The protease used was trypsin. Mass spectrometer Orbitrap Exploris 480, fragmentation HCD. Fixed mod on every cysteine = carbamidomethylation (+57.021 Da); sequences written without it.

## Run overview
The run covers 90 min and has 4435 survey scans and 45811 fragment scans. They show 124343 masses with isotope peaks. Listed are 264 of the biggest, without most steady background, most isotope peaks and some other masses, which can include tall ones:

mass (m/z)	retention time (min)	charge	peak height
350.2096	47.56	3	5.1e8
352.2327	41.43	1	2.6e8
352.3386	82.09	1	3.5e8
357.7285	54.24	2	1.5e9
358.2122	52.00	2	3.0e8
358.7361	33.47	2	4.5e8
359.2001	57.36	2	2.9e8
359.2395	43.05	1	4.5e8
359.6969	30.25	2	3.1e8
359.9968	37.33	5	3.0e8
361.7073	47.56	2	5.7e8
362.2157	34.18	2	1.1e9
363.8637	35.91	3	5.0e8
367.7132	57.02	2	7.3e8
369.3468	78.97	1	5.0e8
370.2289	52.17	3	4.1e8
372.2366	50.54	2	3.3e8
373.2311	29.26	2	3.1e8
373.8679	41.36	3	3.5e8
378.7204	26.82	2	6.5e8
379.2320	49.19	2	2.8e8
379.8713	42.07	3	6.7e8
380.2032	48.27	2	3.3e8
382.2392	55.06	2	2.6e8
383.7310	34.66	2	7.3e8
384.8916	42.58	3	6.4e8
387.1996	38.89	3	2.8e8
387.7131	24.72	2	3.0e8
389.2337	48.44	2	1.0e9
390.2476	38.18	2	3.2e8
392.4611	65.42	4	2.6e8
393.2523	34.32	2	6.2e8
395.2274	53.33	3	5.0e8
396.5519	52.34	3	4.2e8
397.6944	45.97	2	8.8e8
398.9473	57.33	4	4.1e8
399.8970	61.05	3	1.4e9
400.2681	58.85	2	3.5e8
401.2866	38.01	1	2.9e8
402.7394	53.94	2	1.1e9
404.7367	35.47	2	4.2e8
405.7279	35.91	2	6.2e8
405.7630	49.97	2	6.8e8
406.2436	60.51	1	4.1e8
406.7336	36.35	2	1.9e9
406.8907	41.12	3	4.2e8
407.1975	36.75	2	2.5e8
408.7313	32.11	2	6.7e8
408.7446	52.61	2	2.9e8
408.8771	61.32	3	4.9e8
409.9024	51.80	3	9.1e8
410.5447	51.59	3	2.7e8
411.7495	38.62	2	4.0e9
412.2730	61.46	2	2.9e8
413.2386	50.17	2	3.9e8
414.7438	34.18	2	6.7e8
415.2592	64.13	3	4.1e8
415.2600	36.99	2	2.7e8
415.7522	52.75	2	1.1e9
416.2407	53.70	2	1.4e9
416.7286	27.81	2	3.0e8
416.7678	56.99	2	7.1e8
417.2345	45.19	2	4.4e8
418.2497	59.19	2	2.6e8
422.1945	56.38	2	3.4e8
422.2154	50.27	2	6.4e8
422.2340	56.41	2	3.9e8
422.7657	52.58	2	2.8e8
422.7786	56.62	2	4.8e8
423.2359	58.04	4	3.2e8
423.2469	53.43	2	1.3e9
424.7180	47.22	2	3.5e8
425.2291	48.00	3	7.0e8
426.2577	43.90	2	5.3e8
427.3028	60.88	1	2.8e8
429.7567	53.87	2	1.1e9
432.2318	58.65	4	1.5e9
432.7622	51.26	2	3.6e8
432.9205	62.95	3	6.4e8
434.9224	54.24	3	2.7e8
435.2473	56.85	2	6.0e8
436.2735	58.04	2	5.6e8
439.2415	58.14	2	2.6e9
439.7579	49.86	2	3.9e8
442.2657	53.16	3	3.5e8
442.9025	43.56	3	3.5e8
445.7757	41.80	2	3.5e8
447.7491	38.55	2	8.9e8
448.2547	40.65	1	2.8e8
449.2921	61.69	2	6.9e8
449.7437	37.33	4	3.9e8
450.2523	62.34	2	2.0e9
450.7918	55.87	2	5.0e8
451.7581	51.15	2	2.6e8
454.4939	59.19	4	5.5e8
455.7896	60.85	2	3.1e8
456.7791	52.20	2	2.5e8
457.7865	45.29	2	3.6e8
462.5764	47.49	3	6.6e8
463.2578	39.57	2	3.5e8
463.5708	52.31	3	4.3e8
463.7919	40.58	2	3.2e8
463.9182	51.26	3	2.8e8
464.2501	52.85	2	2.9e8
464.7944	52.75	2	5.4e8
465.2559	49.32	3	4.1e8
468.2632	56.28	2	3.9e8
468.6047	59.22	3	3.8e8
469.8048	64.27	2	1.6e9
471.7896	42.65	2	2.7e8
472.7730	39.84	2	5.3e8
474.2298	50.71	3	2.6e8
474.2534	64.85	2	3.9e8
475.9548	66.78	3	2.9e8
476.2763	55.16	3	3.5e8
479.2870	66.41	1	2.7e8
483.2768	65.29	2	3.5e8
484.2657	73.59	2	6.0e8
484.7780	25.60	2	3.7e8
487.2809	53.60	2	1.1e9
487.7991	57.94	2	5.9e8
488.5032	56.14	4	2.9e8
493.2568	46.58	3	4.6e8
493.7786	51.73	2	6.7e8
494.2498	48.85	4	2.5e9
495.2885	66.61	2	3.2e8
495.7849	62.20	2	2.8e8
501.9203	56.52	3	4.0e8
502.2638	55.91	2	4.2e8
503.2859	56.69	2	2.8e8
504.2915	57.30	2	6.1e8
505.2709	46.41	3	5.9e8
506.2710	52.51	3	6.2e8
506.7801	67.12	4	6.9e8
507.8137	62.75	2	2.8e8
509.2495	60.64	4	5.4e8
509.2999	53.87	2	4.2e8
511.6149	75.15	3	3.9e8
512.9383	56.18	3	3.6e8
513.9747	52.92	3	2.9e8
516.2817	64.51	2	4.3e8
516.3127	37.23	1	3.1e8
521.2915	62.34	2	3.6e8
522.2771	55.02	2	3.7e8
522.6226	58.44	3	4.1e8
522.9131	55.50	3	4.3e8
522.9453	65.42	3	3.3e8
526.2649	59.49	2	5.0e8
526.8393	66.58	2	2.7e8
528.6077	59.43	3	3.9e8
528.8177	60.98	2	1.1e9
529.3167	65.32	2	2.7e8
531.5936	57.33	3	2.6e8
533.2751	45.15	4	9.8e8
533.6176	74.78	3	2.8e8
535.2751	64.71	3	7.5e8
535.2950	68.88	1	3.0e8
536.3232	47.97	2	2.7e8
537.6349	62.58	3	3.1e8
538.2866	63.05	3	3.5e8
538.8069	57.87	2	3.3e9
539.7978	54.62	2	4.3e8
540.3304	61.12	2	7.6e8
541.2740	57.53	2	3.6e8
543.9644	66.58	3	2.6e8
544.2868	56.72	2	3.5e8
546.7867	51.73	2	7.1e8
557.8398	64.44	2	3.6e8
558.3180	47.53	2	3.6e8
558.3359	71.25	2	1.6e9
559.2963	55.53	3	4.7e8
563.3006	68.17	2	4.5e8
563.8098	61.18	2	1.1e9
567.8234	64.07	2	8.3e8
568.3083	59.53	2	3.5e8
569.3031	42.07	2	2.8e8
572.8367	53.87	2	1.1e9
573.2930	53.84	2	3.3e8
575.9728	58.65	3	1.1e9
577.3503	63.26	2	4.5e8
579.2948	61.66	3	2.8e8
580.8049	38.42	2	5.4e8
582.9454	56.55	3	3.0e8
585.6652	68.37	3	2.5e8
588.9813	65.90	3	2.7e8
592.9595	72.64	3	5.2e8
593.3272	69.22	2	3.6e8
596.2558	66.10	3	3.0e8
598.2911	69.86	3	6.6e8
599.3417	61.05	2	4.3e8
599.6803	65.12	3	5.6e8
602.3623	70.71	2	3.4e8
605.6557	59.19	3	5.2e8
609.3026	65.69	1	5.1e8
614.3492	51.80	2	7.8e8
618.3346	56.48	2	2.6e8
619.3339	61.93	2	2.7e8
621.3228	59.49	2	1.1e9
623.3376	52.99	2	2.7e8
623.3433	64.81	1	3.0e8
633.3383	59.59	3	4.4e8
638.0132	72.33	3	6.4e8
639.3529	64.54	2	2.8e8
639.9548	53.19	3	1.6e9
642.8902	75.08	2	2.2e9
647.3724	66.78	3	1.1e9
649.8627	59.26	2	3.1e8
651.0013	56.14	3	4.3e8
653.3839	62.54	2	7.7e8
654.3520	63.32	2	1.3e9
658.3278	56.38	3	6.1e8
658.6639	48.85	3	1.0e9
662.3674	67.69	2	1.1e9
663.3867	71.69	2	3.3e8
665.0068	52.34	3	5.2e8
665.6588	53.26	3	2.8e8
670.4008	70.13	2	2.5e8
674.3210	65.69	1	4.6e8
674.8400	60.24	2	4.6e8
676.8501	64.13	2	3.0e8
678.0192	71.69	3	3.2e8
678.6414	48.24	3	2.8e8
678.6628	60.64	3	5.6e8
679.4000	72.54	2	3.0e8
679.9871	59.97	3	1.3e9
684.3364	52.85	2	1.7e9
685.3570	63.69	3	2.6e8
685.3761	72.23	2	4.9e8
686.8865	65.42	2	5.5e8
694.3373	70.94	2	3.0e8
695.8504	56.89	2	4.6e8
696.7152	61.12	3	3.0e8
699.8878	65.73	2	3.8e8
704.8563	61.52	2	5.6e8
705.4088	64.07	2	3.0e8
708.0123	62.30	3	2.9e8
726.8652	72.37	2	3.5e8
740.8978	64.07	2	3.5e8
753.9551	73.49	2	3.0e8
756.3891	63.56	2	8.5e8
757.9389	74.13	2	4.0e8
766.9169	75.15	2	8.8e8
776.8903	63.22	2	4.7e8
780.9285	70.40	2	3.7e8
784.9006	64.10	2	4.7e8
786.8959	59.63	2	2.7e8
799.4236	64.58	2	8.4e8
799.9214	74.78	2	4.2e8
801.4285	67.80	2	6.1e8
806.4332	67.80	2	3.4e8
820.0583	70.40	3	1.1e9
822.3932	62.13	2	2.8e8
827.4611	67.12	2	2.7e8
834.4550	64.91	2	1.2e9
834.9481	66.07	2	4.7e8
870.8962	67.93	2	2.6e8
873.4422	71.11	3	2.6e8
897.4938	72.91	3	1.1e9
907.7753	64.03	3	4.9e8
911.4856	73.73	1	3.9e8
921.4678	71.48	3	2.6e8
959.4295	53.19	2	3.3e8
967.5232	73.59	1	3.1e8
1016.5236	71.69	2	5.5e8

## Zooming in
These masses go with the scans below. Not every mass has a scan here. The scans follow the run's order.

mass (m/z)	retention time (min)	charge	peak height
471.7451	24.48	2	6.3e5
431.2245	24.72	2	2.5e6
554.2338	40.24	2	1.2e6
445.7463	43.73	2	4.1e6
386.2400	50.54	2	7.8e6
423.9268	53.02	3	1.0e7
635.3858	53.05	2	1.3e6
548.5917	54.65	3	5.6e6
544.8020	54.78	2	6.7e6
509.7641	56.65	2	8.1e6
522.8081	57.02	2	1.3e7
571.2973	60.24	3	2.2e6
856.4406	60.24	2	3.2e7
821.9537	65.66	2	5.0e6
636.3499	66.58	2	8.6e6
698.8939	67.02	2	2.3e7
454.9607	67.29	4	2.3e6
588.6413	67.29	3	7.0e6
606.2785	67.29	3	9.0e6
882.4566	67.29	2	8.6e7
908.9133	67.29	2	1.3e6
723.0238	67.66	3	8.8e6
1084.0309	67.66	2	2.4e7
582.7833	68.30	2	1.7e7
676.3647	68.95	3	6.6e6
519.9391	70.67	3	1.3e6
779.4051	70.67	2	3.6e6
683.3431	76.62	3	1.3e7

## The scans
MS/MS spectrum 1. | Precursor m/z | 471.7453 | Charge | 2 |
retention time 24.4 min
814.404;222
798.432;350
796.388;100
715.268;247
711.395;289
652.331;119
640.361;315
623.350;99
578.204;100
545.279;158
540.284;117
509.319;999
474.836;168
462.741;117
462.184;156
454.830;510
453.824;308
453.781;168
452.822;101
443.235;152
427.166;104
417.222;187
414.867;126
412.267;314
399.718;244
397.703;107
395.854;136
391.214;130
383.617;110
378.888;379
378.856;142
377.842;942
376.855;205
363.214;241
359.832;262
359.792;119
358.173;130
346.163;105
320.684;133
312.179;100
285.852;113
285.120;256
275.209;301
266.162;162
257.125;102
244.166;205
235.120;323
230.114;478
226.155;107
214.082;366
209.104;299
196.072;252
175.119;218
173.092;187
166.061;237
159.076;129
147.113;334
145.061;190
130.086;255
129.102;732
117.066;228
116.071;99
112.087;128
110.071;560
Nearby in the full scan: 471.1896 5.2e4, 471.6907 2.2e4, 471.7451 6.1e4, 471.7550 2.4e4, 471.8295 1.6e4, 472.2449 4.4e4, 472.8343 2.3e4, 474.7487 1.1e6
Matched peaks: 147.113 is y1, 275.209 is y2, 412.267 is y3, 509.319 is y4, 640.361 is y5, 320.684 is y5++, 711.395 is y6, 798.432 is y7, 399.718 is y7++, 443.235 is y8++, 145.061 is b2, 796.388 is b8, 129.102 is y1-H2O, 130.086 is y1-NH3, 214.082 is b3-H2O, 285.120 is b4-H2O, 117.066 is a2, 462.741 is prec-H2O++, 363.214 is int(PHK), 110.071 is immonium H
Rank 1: GSSAMPHKK (prob. 0.99)

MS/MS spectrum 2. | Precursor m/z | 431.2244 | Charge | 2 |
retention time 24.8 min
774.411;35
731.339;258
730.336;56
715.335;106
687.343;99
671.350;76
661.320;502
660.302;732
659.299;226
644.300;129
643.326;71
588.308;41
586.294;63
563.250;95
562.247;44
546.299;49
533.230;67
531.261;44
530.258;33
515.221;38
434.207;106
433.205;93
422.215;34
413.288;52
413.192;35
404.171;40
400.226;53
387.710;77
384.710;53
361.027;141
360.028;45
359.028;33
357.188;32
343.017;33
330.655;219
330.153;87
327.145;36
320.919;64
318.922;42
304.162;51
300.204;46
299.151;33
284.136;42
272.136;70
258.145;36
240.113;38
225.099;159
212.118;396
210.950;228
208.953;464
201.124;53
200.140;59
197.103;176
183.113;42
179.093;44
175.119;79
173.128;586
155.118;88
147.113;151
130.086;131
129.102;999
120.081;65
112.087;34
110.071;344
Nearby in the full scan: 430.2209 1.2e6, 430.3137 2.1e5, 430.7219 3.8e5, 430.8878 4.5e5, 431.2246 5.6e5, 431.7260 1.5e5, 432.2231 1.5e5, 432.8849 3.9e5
Matched peaks: 147.113 is y1, 546.299 is y4, 661.320 is y5, 774.411 is y6, 387.710 is y6++, 201.124 is b2, 586.294 is b5, 715.335 is b6, 129.102 is y1-H2O, 130.086 is y1-NH3, 258.145 is y2-H2O, 644.300 is y5-NH3, 183.113 is b2-H2O, 173.128 is a2, 687.343 is a6, 422.215 is prec-H2O++, 515.221 is int(DRNE), 112.087 is immonium R-NH3
Rank 1: SIDRNEK (prob. 0.99)

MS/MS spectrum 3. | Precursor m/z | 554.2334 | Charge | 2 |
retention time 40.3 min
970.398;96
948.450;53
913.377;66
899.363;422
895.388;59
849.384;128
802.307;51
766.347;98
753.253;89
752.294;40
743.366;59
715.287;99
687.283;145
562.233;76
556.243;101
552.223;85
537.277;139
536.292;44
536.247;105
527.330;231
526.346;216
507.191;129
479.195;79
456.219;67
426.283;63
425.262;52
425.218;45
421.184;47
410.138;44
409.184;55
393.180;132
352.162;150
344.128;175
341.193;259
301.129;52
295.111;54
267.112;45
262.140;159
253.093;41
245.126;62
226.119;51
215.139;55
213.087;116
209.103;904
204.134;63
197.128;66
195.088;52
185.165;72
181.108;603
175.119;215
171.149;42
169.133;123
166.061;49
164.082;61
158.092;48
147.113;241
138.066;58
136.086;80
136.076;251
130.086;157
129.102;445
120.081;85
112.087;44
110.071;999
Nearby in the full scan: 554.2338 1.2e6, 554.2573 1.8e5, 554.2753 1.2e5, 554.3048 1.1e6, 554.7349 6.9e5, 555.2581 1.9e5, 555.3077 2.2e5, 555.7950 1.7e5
Matched peaks: 147.113 is y1, 262.140 is y2, 393.180 is y3, 556.243 is y4, 687.283 is y5, 802.307 is y6, 899.363 is y7, 970.398 is y8, 209.103 is b2, 421.184 is b4, 552.223 is b5, 715.287 is b6, 129.102 is y1-H2O, 130.086 is y1-NH3, 181.108 is a2, 213.087 is int(PD), 295.111 is int(MY), 344.128 is int(PDM), 410.138 is int(DMY), 507.191 is int(PDMY), 753.253 is int(PDMYMD), 110.071 is immonium H, 136.076 is immonium Y
Rank 1: HAPDMYMDK (prob. 0.99)

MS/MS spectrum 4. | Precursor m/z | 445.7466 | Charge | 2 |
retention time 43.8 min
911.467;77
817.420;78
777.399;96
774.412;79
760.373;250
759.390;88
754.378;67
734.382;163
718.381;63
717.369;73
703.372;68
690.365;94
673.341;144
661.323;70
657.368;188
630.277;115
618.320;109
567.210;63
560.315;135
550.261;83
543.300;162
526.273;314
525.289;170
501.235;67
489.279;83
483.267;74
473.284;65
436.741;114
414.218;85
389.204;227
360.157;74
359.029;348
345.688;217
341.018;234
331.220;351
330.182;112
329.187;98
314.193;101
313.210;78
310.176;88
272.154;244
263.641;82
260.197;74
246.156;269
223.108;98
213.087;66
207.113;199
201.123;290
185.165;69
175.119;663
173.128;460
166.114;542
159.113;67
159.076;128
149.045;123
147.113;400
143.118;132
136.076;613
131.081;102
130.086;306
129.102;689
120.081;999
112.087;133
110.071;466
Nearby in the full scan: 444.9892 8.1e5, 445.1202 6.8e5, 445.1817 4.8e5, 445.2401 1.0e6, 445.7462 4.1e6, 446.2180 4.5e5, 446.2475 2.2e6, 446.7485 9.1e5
Matched peaks: 175.119 is y1, 331.220 is y2, 543.300 is y4, 272.154 is y4++, 690.365 is y5, 345.688 is y5++, 777.399 is y6, 389.204 is y6++, 201.123 is b2, 313.210 is y2-H2O, 314.193 is y2-NH3, 525.289 is y4-H2O, 526.273 is y4-NH3, 263.641 is y4-NH3++, 673.341 is y5-NH3, 759.390 is y6-H2O, 760.373 is y6-NH3, 330.182 is b3-H2O, 173.128 is a2, 436.741 is prec-H2O++, 213.087 is int(PD), 360.157 is int(FPD), 112.087 is immonium R-NH3, 120.081 is immonium F
Rank 1: LSFPDRR (prob. 0.99)

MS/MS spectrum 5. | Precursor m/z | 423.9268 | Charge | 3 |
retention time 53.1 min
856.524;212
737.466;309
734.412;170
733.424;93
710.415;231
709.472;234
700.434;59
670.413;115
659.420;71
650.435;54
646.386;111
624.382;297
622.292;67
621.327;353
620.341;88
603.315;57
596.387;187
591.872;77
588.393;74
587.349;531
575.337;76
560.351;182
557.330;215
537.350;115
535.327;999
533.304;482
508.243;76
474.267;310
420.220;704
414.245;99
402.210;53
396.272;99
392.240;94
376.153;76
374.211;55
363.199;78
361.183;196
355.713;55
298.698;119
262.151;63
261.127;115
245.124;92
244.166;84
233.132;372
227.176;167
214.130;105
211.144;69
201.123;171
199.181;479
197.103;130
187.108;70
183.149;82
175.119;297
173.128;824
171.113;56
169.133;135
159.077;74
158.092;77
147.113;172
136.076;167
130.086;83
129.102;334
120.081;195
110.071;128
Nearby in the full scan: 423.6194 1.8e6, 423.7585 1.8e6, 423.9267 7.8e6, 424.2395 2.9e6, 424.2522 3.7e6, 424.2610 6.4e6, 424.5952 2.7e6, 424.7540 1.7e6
Matched peaks: 175.119 is y1, 262.151 is y2, 363.199 is y3, 420.220 is y4, 533.304 is y5, 646.386 is y6, 856.524 is y8, 535.327 is y10++, 591.872 is y11++, 201.123 is b2, 414.245 is b4, 624.382 is b6, 737.466 is b7, 158.092 is y1-NH3, 245.124 is y2-NH3, 402.210 is y4-H2O, 173.128 is a2, 596.387 is a6, 709.472 is a7, 159.077 is int(GT), 171.113 is int(LG), 183.149 is int(PI-CO), 199.181 is int(IL-CO), 211.144 is int(PI), 214.130 is int(GR), 227.176 is int(IL)
Rank 1: SLGRPILLGTSR (prob. 0.99)

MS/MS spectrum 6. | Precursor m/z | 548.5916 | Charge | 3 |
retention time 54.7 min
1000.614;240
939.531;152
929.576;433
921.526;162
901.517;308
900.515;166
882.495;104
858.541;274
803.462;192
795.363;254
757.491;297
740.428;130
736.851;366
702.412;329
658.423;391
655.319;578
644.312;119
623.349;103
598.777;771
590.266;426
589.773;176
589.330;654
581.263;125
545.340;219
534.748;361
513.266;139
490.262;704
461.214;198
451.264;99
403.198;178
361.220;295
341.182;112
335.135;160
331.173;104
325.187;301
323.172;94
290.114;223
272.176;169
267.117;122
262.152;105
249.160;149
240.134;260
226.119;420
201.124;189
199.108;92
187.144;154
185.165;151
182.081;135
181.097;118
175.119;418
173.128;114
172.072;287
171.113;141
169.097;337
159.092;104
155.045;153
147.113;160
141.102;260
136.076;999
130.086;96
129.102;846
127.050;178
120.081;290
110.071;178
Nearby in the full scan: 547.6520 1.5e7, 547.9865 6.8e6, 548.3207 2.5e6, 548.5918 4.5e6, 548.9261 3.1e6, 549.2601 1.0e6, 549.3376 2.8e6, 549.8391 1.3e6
Matched peaks: 175.119 is y1, 331.173 is y5++, 461.214 is y7++, 534.748 is y8++, 598.777 is y9++, 655.319 is y10++, 736.851 is y11++, 172.072 is b2, 335.135 is b3, 644.312 is y5-NH3, 589.773 is y9-H2O++, 590.266 is y9-NH3++, 155.045 is b2-NH3, 120.081 is immonium F, 136.076 is immonium Y
Rank 1: GNYIQFMESENRR (prob. 0.99)
Another precursor seems to contribute: KVPQVSTPTLVEVSR, charge 3, m/z 547.32; its peaks: 262.152 is y2, 361.220 is y3, 490.262 is y4, 589.330 is y5, 702.412 is y6, 740.428 is b7, 803.462 is y7, 900.515 is y8

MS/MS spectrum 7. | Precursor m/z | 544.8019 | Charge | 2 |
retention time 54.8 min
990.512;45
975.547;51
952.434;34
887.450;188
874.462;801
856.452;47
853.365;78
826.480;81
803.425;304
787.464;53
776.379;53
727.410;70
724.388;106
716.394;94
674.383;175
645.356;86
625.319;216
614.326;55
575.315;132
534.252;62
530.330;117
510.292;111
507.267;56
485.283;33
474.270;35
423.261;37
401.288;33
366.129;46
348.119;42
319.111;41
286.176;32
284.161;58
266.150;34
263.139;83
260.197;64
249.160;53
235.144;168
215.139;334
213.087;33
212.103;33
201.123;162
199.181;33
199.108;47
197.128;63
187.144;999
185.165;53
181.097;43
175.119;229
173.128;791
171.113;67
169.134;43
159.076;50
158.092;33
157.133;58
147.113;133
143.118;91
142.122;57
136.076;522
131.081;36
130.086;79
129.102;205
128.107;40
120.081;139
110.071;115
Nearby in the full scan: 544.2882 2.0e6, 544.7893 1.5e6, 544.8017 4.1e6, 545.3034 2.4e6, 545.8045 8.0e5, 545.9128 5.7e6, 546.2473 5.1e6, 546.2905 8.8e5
Matched peaks: 175.119 is y1, 401.288 is y3, 530.330 is y4, 645.356 is y5, 716.394 is y6, 803.425 is y7, 874.462 is y8, 215.139 is b2, 286.176 is b3, 158.092 is y1-NH3, 856.452 is y8-H2O, 197.128 is b2-H2O, 187.144 is a2
Rank 1: TLASADELIR (prob. 0.99)

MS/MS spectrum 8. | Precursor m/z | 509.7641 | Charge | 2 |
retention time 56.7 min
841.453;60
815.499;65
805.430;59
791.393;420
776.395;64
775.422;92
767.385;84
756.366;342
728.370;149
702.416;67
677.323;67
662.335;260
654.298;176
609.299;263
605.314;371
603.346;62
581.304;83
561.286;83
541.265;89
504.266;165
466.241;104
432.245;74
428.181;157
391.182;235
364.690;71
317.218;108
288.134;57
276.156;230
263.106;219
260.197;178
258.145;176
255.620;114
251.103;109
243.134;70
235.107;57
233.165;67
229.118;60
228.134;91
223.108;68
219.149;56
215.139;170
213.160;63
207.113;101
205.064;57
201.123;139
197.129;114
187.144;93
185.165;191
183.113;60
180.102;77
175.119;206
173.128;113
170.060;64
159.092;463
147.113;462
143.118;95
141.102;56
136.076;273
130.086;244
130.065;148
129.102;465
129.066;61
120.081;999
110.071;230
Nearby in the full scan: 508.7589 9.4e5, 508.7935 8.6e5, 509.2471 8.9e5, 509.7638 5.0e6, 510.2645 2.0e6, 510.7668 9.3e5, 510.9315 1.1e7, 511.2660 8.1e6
Matched peaks: 147.113 is y1, 276.156 is y2, 391.182 is y3, 504.266 is y4, 605.314 is y5, 791.393 is y6, 228.134 is b3, 129.102 is y1-H2O, 130.086 is y1-NH3, 258.145 is y2-H2O, 159.092 is immonium W
Rank 1: GGIWTIDEK (prob. 0.99)

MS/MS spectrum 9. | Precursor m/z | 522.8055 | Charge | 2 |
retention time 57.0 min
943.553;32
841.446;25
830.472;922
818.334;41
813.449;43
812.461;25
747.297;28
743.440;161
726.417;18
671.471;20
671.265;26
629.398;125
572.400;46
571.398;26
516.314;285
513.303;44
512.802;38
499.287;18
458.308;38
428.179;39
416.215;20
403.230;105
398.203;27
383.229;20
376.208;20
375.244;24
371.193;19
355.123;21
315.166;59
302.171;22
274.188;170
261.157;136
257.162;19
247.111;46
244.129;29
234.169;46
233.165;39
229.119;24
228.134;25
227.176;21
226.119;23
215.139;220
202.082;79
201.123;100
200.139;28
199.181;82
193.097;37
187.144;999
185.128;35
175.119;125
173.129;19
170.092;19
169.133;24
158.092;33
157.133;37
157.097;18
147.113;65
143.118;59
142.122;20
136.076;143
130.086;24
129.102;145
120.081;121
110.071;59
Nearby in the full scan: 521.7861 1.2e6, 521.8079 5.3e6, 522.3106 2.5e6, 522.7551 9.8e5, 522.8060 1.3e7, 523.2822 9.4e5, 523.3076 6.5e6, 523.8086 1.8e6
Matched peaks: 175.119 is y1, 274.188 is y2, 403.230 is y3, 516.314 is y4, 629.398 is y5, 743.440 is y6, 830.472 is y7, 943.553 is y8, 215.139 is b2, 302.171 is b3, 416.215 is b4, 158.092 is y1-NH3, 257.162 is y2-NH3, 499.287 is y4-NH3, 726.417 is y6-NH3, 812.461 is y7-H2O, 813.449 is y7-NH3, 398.203 is b4-H2O, 187.144 is a2, 173.129 is int(LS-CO), 199.181 is int(II-CO), 200.139 is int(NI-CO), 201.123 is int(LS), 202.082 is int(SN), 227.176 is int(II), 228.134 is int(NI), 229.119 is int(EV), 315.166 is int(LSN)
Rank 1: TLSNIIEVR (prob. 0.99)

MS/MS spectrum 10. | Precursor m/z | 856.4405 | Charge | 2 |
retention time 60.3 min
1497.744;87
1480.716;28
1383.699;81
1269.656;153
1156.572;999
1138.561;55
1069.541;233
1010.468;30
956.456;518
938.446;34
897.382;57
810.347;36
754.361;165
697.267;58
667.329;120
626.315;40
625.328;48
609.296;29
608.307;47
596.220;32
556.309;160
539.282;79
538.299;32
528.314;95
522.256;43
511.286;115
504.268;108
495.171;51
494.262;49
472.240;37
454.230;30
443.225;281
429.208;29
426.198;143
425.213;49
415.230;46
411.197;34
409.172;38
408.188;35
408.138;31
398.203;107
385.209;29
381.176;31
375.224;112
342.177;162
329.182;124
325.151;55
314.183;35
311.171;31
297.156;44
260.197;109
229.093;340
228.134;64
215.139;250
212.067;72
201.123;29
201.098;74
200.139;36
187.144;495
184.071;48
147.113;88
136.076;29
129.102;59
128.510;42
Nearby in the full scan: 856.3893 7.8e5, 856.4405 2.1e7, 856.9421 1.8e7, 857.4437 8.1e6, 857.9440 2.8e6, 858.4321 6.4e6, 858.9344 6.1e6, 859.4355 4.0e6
Matched peaks: 147.113 is y1, 260.197 is y2, 375.224 is y3, 504.268 is y4, 667.329 is y5, 754.361 is y6, 956.456 is y8, 1069.541 is y9, 1156.572 is y10, 1269.656 is y11, 1383.699 is y12, 1497.744 is y13, 215.139 is b2, 329.182 is b3, 443.225 is b4, 556.309 is b5, 129.102 is y1-H2O, 938.446 is y8-H2O, 1138.561 is y10-H2O, 1480.716 is y13-NH3, 311.171 is b3-H2O, 425.213 is b4-H2O, 426.198 is b4-NH3, 538.299 is b5-H2O, 539.282 is b5-NH3, 625.328 is b6-H2O, 626.315 is b6-NH3, 187.144 is a2, 415.230 is a4, 528.314 is a5, 200.139 is int(LN-CO), 201.098 is int(NN-CO), 201.123 is int(IS), 228.134 is int(LN), 229.093 is int(NN), 342.177 is int(LNN), 408.138 is int(YED), 429.208 is int(NNIS), 495.171 is int(SYED), 136.076 is immonium Y
Rank 1: TLNNISITTSYEDLK (prob. 0.99)

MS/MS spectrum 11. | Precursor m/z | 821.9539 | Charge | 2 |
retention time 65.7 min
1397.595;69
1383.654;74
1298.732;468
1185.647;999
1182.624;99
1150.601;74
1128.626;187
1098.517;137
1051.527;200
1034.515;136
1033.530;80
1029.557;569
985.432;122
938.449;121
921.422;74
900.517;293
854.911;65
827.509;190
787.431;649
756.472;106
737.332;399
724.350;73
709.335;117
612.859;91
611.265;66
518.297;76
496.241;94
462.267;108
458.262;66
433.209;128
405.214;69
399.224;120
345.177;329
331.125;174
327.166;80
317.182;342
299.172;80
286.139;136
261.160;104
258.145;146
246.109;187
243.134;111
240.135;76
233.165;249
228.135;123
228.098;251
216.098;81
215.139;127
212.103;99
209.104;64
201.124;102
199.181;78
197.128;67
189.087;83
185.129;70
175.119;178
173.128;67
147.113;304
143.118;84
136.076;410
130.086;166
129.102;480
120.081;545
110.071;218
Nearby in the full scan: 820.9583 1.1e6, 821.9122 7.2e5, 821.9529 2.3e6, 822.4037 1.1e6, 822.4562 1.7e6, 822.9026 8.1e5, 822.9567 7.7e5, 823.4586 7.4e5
Matched peaks: 175.119 is y1, 462.267 is y4, 787.431 is y7, 900.517 is y8, 1029.557 is y9, 1128.626 is y10, 1185.647 is y11, 1298.732 is y12, 189.087 is b2, 246.109 is b3, 345.177 is b4, 458.262 is b5, 228.098 is b3-H2O, 327.166 is b4-H2O, 317.182 is a4, 240.135 is int(TGV-H2O), 258.145 is int(TGV), 286.139 is int(GVE), 399.224 is int(IGVE)
Rank 1: STGVIGVELPVESVTR (prob. 0.99)

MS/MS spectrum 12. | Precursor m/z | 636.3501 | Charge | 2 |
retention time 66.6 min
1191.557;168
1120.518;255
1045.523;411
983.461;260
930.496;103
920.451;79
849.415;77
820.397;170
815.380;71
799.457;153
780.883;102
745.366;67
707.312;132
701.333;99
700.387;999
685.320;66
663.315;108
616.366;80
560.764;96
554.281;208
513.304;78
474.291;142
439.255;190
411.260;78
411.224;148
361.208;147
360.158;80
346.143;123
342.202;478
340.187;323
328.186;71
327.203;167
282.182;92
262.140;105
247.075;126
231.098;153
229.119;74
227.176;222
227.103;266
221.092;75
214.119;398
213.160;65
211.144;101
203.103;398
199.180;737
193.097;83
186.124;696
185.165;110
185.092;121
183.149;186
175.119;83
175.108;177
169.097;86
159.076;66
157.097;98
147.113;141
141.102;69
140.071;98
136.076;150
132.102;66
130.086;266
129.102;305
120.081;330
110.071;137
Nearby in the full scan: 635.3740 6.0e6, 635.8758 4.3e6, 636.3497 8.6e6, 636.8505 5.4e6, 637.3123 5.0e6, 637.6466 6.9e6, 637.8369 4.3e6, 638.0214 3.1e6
Matched peaks: 147.113 is y1, 262.140 is y2, 361.208 is y3, 474.291 is y4, 700.387 is y6, 799.457 is y7, 930.496 is y8, 1045.523 is y9, 227.176 is b2, 342.202 is b3, 129.102 is y1-H2O, 130.086 is y1-NH3, 199.180 is a2, 328.186 is int(IVD), 340.187 is int(PEI), 346.143 is int(DMV), 360.158 is int(LDM), 439.255 is int(VPEI), 554.281 is int(PEIVD)
Rank 1: LLDMVPEIVDK (prob. 0.99)
Another precursor seems to contribute: TTFAANLAHYLSEQGMR, charge 3, m/z 637.31; its peaks: 175.119 is y1, 203.103 is b2, 707.312 is y6, 820.397 is y7, 983.461 is y8, 1120.518 is y9, 1191.557 is y10

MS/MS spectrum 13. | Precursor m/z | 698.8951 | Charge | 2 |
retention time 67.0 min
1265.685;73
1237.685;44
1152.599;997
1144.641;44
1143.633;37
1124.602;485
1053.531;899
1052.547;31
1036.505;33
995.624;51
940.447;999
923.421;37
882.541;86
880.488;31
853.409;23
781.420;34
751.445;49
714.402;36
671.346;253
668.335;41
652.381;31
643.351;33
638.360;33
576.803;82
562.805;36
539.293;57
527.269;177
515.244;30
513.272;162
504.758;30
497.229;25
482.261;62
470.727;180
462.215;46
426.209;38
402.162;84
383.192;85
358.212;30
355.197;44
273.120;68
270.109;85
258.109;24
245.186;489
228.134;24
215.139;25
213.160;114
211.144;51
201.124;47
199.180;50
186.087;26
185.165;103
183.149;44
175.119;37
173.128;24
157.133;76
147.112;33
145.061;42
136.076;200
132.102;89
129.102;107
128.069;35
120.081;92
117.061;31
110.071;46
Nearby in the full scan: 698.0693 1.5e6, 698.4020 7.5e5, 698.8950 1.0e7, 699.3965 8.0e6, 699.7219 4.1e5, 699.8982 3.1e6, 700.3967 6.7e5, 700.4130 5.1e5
Matched peaks: 132.102 is y1, 245.186 is y2, 882.541 is y8, 995.624 is y9, 145.061 is b2, 273.120 is b3, 402.162 is b4, 515.244 is b5, 671.346 is b6, 940.447 is b9, 470.727 is b9++, 1053.531 is b10, 527.269 is b10++, 1152.599 is b11, 576.803 is b11++, 1265.685 is b12, 923.421 is b9-NH3, 462.215 is b9-NH3++, 1036.505 is b10-NH3, 643.351 is a6, 1124.602 is a11, 1237.685 is a12, 185.165 is int(IV-CO), 186.087 is int(GQ), 213.160 is int(IV), 258.109 is int(QE), 270.109 is int(PGD), 383.192 is int(PGDI), 426.209 is int(RPGD), 482.261 is int(PGDIV)
Rank 1: SGQEIRPGDIVLL (prob. 0.99)

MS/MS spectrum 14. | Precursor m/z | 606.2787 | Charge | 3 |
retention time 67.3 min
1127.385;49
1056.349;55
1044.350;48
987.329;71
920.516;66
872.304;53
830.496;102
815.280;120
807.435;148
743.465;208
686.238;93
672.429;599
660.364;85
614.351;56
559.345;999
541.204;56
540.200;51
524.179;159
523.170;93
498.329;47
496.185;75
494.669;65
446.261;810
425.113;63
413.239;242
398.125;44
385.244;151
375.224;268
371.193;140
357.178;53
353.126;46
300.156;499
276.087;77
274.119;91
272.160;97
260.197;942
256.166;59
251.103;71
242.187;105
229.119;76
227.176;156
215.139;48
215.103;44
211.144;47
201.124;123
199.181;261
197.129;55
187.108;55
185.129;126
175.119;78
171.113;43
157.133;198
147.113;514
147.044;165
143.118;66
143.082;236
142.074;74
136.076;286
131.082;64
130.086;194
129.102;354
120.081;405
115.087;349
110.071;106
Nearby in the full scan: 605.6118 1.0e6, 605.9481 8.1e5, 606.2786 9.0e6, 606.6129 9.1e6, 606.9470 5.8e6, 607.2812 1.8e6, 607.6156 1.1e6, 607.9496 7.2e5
Matched peaks: 147.113 is y1, 260.197 is y2, 375.224 is y3, 446.261 is y4, 559.345 is y5, 672.429 is y6, 743.465 is y7, 830.496 is y8, 143.082 is b2, 256.166 is b3, 523.170 is b5, 686.238 is b6, 815.280 is b7, 872.304 is b8, 987.329 is b9, 129.102 is y1-H2O, 130.086 is y1-NH3, 242.187 is y2-H2O, 1056.349 is b10-H2O, 1127.385 is b11-H2O, 115.087 is a2, 157.133 is int(AL-CO), 185.129 is int(AL), 199.181 is int(LI-CO), 201.124 is int(DI-CO), 227.176 is int(LI), 229.119 is int(DI), 272.160 is int(SAL), 300.156 is int(IAD), 385.244 is int(SALI), 413.239 is int(LIAD), 136.076 is immonium Y
Rank 1: AALDVYEGDSALIADIK with an iron(III) ion in place of three protons (+52.911 Da) (unlocalised) (prob. 0.90)

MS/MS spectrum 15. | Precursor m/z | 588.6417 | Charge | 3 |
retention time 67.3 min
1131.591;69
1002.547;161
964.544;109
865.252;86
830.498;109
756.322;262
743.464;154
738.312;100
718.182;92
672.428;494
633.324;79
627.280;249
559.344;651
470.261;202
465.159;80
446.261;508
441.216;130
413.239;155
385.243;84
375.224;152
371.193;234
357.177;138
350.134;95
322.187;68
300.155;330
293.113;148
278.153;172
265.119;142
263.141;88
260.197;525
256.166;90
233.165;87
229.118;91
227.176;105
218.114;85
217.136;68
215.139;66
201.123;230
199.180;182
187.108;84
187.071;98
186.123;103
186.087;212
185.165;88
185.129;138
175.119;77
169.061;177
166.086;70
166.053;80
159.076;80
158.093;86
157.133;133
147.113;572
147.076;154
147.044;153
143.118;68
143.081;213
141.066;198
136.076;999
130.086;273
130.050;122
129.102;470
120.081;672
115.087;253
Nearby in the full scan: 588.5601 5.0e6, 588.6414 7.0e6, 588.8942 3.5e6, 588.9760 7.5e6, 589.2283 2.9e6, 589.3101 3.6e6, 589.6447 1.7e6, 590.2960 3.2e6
Compared with scan 14, the neutral mass is about 52.91 Da lighter. The peaks in common include that scan's y1, y2, y3, y4, y5, y6, y7 and y8. Moved by the same mass: that scan's b5 to 470.261, b6 to 633.324.
Matched peaks: 147.113 is y1, 260.197 is y2, 375.224 is y3, 446.261 is y4, 559.344 is y5, 672.428 is y6, 743.464 is y7, 830.498 is y8, 1002.547 is y10, 1131.591 is y11, 143.081 is b2, 256.166 is b3, 371.193 is b4, 470.261 is b5, 633.324 is b6, 129.102 is y1-H2O, 130.086 is y1-NH3, 115.087 is a2, 141.066 is int(SA-H2O), 157.133 is int(AL-CO), 159.076 is int(SA), 169.061 is int(EG-H2O), 185.129 is int(AL), 187.071 is int(EG), 199.180 is int(LI-CO), 201.123 is int(LD-CO), 227.176 is int(LI), 229.118 is int(LD), 263.141 is int(VY), 265.119 is int(YE-CO), 293.113 is int(YE), 300.155 is int(ALD), 350.134 is int(YEG), 385.243 is int(SALI), 413.239 is int(LIAD), 465.159 is int(YEGD), 136.076 is immonium Y
Rank 1: AALDVYEGDSALIADIK (prob. 0.99)

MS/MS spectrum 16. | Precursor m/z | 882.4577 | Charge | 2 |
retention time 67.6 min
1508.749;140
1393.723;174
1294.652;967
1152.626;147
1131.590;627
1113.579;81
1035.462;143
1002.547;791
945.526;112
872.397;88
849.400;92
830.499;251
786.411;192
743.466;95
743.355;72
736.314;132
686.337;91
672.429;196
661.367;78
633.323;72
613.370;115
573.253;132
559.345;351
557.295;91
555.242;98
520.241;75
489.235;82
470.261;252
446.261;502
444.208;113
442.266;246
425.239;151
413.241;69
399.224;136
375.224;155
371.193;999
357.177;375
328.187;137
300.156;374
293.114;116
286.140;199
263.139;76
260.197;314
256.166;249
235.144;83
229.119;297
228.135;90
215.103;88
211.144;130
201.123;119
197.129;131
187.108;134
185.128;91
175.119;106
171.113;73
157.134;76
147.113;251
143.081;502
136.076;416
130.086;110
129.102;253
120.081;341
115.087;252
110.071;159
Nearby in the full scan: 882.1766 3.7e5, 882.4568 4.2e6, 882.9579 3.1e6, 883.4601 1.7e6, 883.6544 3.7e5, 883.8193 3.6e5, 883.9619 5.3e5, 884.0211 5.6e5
Same neutral mass as scan 15, in a different charge state and at about the same time. The peaks in common include scan 15's y3, y4, y5, y6, y7, y8, y10 and y11.
Matched peaks: 147.113 is y1, 260.197 is y2, 375.224 is y3, 446.261 is y4, 559.345 is y5, 672.429 is y6, 743.466 is y7, 830.499 is y8, 945.526 is y9, 1002.547 is y10, 1131.590 is y11, 1294.652 is y12, 1393.723 is y13, 1508.749 is y14, 143.081 is b2, 256.166 is b3, 371.193 is b4, 470.261 is b5, 633.323 is b6, 129.102 is y1-H2O, 130.086 is y1-NH3, 1113.579 is y11-H2O, 557.295 is y11-H2O++, 115.087 is a2, 442.266 is a5, 157.134 is int(AL-CO), 185.128 is int(AL), 187.108 is int(DV-CO), 201.123 is int(LD-CO), 215.103 is int(DV), 229.119 is int(LD), 235.144 is int(VY-CO), 263.139 is int(VY), 293.114 is int(YE), 300.156 is int(ALD), 328.187 is int(LDV), 399.224 is int(ALDV), 413.241 is int(LIAD), 136.076 is immonium Y
Rank 1: AALDVYEGDSALIADIK (prob. 0.99)

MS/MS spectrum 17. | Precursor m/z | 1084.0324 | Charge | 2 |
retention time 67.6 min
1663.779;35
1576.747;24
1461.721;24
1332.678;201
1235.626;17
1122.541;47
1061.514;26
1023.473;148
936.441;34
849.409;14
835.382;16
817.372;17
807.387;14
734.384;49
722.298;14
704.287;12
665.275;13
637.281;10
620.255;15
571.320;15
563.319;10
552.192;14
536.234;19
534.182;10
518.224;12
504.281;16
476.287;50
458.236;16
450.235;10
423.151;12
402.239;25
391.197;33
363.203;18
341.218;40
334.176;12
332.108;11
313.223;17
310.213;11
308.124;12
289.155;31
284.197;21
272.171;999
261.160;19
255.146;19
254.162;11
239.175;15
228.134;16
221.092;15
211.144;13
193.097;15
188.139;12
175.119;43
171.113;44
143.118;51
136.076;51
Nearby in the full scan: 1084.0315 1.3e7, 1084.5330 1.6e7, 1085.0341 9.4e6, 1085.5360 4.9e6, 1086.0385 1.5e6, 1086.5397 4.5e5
Matched peaks: 175.119 is y1, 272.171 is y2, 458.236 is y4, 571.320 is y5, 734.384 is y6, 849.409 is y7, 936.441 is y8, 1023.473 is y9, 1122.541 is y10, 1235.626 is y11, 1332.678 is y12, 1461.721 is y13, 1576.747 is y14, 1663.779 is y15, 171.113 is b2, 284.197 is b3, 341.218 is b4, 504.281 is b5, 835.382 is b8, 254.162 is y2-H2O, 255.146 is y2-NH3, 817.372 is b8-H2O, 143.118 is a2, 313.223 is a4, 476.287 is a5, 807.387 is a8, 193.097 is int(GY-CO), 211.144 is int(PL), 221.092 is int(GY), 308.124 is int(GYS), 310.213 is int(PLV), 332.108 is int(SDE), 334.176 is int(LGY), 423.151 is int(GYSD), 136.076 is immonium Y
Rank 1: GILGYSDEPLVSSDYIADPR (prob. 0.99)

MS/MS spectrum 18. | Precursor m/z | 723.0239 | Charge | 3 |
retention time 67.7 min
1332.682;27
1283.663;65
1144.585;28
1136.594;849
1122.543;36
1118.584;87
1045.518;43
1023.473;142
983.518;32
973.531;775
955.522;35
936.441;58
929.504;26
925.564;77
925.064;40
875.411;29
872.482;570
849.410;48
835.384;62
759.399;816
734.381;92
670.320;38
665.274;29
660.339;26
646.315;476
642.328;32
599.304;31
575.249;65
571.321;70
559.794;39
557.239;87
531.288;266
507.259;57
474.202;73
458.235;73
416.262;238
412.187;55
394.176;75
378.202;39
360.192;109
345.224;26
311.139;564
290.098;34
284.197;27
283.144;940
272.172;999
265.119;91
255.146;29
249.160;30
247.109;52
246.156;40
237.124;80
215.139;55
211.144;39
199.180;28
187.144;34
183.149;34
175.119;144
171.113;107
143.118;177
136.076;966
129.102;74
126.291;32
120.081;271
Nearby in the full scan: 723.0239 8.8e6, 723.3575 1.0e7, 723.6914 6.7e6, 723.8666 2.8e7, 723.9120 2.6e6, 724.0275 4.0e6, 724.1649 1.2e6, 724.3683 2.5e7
Same neutral mass as scan 17, at another charge and at about the same time. Shared peaks include scan 17's y4, y5, y6, y7, y8, y9, y10 and y12.
Matched peaks: 175.119 is y1, 272.172 is y2, 458.235 is y4, 571.321 is y5, 734.381 is y6, 849.410 is y7, 936.441 is y8, 1023.473 is y9, 1122.543 is y10, 1332.682 is y12, 171.113 is b2, 284.197 is b3, 835.384 is b8, 1045.518 is b10, 1144.585 is b11, 255.146 is y2-NH3, 143.118 is a2, 290.098 is int(SSD), 599.304 is int(PLVSSD), 136.076 is immonium Y
Rank 1: GILGYSDEPLVSSDYIADPR (prob. 0.99)

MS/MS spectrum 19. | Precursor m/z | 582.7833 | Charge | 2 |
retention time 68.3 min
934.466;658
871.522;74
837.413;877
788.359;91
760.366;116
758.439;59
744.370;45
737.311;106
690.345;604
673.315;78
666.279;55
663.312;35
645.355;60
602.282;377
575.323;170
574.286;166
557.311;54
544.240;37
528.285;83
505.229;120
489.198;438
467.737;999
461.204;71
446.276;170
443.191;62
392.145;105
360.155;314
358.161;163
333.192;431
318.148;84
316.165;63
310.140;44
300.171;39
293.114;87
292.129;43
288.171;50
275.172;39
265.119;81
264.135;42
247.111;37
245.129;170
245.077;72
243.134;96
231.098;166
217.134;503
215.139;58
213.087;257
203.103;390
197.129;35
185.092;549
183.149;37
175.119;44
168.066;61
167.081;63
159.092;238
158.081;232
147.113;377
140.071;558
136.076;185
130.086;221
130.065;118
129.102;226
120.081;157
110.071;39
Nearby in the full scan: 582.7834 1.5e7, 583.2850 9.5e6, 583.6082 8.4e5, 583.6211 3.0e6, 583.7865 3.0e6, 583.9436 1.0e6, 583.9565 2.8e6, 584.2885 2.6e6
Matched peaks: 147.113 is y1, 333.192 is y2, 446.276 is y3, 575.323 is y4, 690.345 is y5, 837.413 is y6, 934.466 is y7, 467.737 is y7++, 231.098 is b2, 129.102 is y1-H2O, 130.086 is y1-NH3, 316.165 is y2-NH3, 557.311 is y4-H2O, 673.315 is y5-NH3, 213.087 is b2-H2O, 310.140 is b3-H2O, 203.103 is a2, 215.139 is int(EL-CO), 217.134 is int(PF-CO), 243.134 is int(EL), 245.077 is int(DE), 245.129 is int(PF), 300.171 is int(LW), 358.161 is int(DEL), 360.155 is int(PFD), 392.145 is int(FDE), 461.204 is int(TPFD), 489.198 is int(PFDE), 505.229 is int(FDEL), 544.240 is int(DELW), 602.282 is int(PFDEL), 788.359 is int(PFDELW), 120.081 is immonium F, 159.092 is immonium W
Rank 1: ETPFDELWK (prob. 0.99)
Another precursor seems to contribute: M[Oxidation]VAPIIEELADEM[Oxidation]AGK, charge 3, m/z 583.62; its peaks: 247.111 is b2, 275.172 is y3, 318.148 is b3, 528.285 is b5, 666.279 is y6, 737.311 is y7

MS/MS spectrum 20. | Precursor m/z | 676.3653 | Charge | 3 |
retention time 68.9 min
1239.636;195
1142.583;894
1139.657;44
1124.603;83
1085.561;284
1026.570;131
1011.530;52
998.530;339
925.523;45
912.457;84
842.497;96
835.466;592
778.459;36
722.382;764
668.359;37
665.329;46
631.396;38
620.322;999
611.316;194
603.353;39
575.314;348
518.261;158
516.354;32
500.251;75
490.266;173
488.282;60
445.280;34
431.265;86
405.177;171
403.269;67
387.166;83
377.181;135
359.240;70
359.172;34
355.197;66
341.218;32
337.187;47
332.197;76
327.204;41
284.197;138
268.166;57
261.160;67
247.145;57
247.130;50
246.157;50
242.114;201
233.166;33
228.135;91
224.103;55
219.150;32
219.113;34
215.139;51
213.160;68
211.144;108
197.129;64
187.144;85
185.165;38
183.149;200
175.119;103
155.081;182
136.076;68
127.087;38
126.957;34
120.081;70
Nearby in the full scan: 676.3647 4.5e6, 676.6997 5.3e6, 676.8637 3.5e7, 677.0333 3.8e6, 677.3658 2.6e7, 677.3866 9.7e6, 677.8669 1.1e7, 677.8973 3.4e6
Matched peaks: 631.396 is y5, 778.459 is y6, 925.523 is y7, 1026.570 is y8, 1139.657 is y9, 215.139 is b2, 197.129 is b2-H2O, 187.144 is a2, 120.081 is immonium F
Rank 1: LTETDLNTITFFTLNRK (prob. 0.90)
Another precursor seems to contribute: LPGSYLFSEIAR, charge 2, m/z 676.86; its peaks: 175.119 is y1, 211.144 is b2, 246.157 is y2, 268.166 is b3, 355.197 is b4, 359.240 is y3, 488.282 is y4, 518.261 is b5, 575.314 is y5, 722.382 is y6, 835.466 is y7, 998.530 is y8, 1085.561 is y9, 1142.583 is y10, 1239.636 is y11

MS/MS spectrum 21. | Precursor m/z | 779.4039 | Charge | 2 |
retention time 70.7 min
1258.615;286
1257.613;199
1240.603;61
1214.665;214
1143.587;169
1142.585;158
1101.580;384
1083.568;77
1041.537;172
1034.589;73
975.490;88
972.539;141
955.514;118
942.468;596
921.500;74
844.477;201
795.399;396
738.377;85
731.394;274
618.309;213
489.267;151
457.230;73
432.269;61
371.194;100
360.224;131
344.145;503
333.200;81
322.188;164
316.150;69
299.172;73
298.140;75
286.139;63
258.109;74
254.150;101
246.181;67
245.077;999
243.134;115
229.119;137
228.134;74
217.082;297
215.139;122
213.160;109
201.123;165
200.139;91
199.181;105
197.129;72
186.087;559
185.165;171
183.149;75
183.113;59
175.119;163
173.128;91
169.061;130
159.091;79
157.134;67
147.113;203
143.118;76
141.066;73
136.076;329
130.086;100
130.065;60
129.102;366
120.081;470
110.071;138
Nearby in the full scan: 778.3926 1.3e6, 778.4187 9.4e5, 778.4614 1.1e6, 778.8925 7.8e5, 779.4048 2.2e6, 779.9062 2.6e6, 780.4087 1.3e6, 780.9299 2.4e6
Matched peaks: 147.113 is y1, 246.181 is y2, 360.224 is y3, 489.267 is y4, 618.309 is y5, 731.394 is y6, 844.477 is y7, 972.539 is y8, 1101.580 is y9, 1214.665 is y10, 245.077 is b2, 344.145 is b3, 457.230 is b4, 129.102 is y1-H2O, 130.086 is y1-NH3, 955.514 is y8-NH3, 1083.568 is y9-H2O, 217.082 is a2, 316.150 is a3, 371.194 is int(IEQ)
Rank 1: DEVIEQLLEENVK (prob. 0.99)

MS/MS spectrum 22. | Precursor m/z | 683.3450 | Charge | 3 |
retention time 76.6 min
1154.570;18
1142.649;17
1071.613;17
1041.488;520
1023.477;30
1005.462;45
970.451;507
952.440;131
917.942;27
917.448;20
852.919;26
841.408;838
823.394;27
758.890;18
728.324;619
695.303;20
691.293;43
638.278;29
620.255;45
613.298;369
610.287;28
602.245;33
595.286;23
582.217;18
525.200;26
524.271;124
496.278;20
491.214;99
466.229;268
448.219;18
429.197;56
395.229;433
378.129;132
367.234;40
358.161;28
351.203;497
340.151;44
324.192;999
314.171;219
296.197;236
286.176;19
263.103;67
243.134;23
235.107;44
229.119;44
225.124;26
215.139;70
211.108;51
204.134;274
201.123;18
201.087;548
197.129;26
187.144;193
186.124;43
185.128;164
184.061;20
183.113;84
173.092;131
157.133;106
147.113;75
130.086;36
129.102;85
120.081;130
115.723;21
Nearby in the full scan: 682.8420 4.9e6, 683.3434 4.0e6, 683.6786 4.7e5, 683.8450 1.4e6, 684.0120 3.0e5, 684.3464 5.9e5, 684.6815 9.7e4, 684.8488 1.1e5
Matched peaks: 147.113 is y1, 187.144 is y3++, 1071.613 is y9, 1142.649 is y10, 758.890 is y13++, 852.919 is y15++, 917.448 is y16++, 215.139 is b2, 129.102 is y1-H2O, 130.086 is y1-NH3, 197.129 is b2-H2O, 917.942 is y16++ isotope
Rank 1: TIEGMMNEAAQDLRDLLK (prob. 0.90)

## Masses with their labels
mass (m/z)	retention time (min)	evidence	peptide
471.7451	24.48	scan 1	GSSAMPHKK
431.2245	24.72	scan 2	SIDRNEK
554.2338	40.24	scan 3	HAPDMYMDK
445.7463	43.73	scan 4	LSFPDRR
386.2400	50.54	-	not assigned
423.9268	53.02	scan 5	SLGRPILLGTSR
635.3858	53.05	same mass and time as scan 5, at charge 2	SLGRPILLGTSR
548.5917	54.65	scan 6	GNYIQFMESENRR
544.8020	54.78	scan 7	TLASADELIR
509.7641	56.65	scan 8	GGIWTIDEK
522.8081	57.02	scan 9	TLSNIIEVR
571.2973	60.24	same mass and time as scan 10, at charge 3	TLNNISITTSYEDLK
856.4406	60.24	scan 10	TLNNISITTSYEDLK
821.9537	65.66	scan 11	STGVIGVELPVESVTR
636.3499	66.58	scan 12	LLDMVPEIVDK
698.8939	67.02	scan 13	SGQEIRPGDIVLL
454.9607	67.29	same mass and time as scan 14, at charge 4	AALDVYEGDSALIADIK with an iron(III) ion in place of three protons (+52.911 Da); the site is not settled
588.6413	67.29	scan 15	AALDVYEGDSALIADIK
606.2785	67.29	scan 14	AALDVYEGDSALIADIK, carrying an iron(III) ion in place of three protons (+52.911 Da) at an undetermined site
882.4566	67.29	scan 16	AALDVYEGDSALIADIK
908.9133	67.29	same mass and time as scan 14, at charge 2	AALDVYEGDSALIADIK, carrying an iron(III) ion in place of three protons (+52.911 Da) at an undetermined site
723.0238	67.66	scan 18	GILGYSDEPLVSSDYIADPR
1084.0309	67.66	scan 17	GILGYSDEPLVSSDYIADPR
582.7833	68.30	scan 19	ETPFDELWK
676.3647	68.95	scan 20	LTETDLNTITFFTLNRK
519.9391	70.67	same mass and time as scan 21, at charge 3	DEVIEQLLEENVK
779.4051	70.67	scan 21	DEVIEQLLEENVK
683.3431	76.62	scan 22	TIEGMMNEAAQDLRDLLK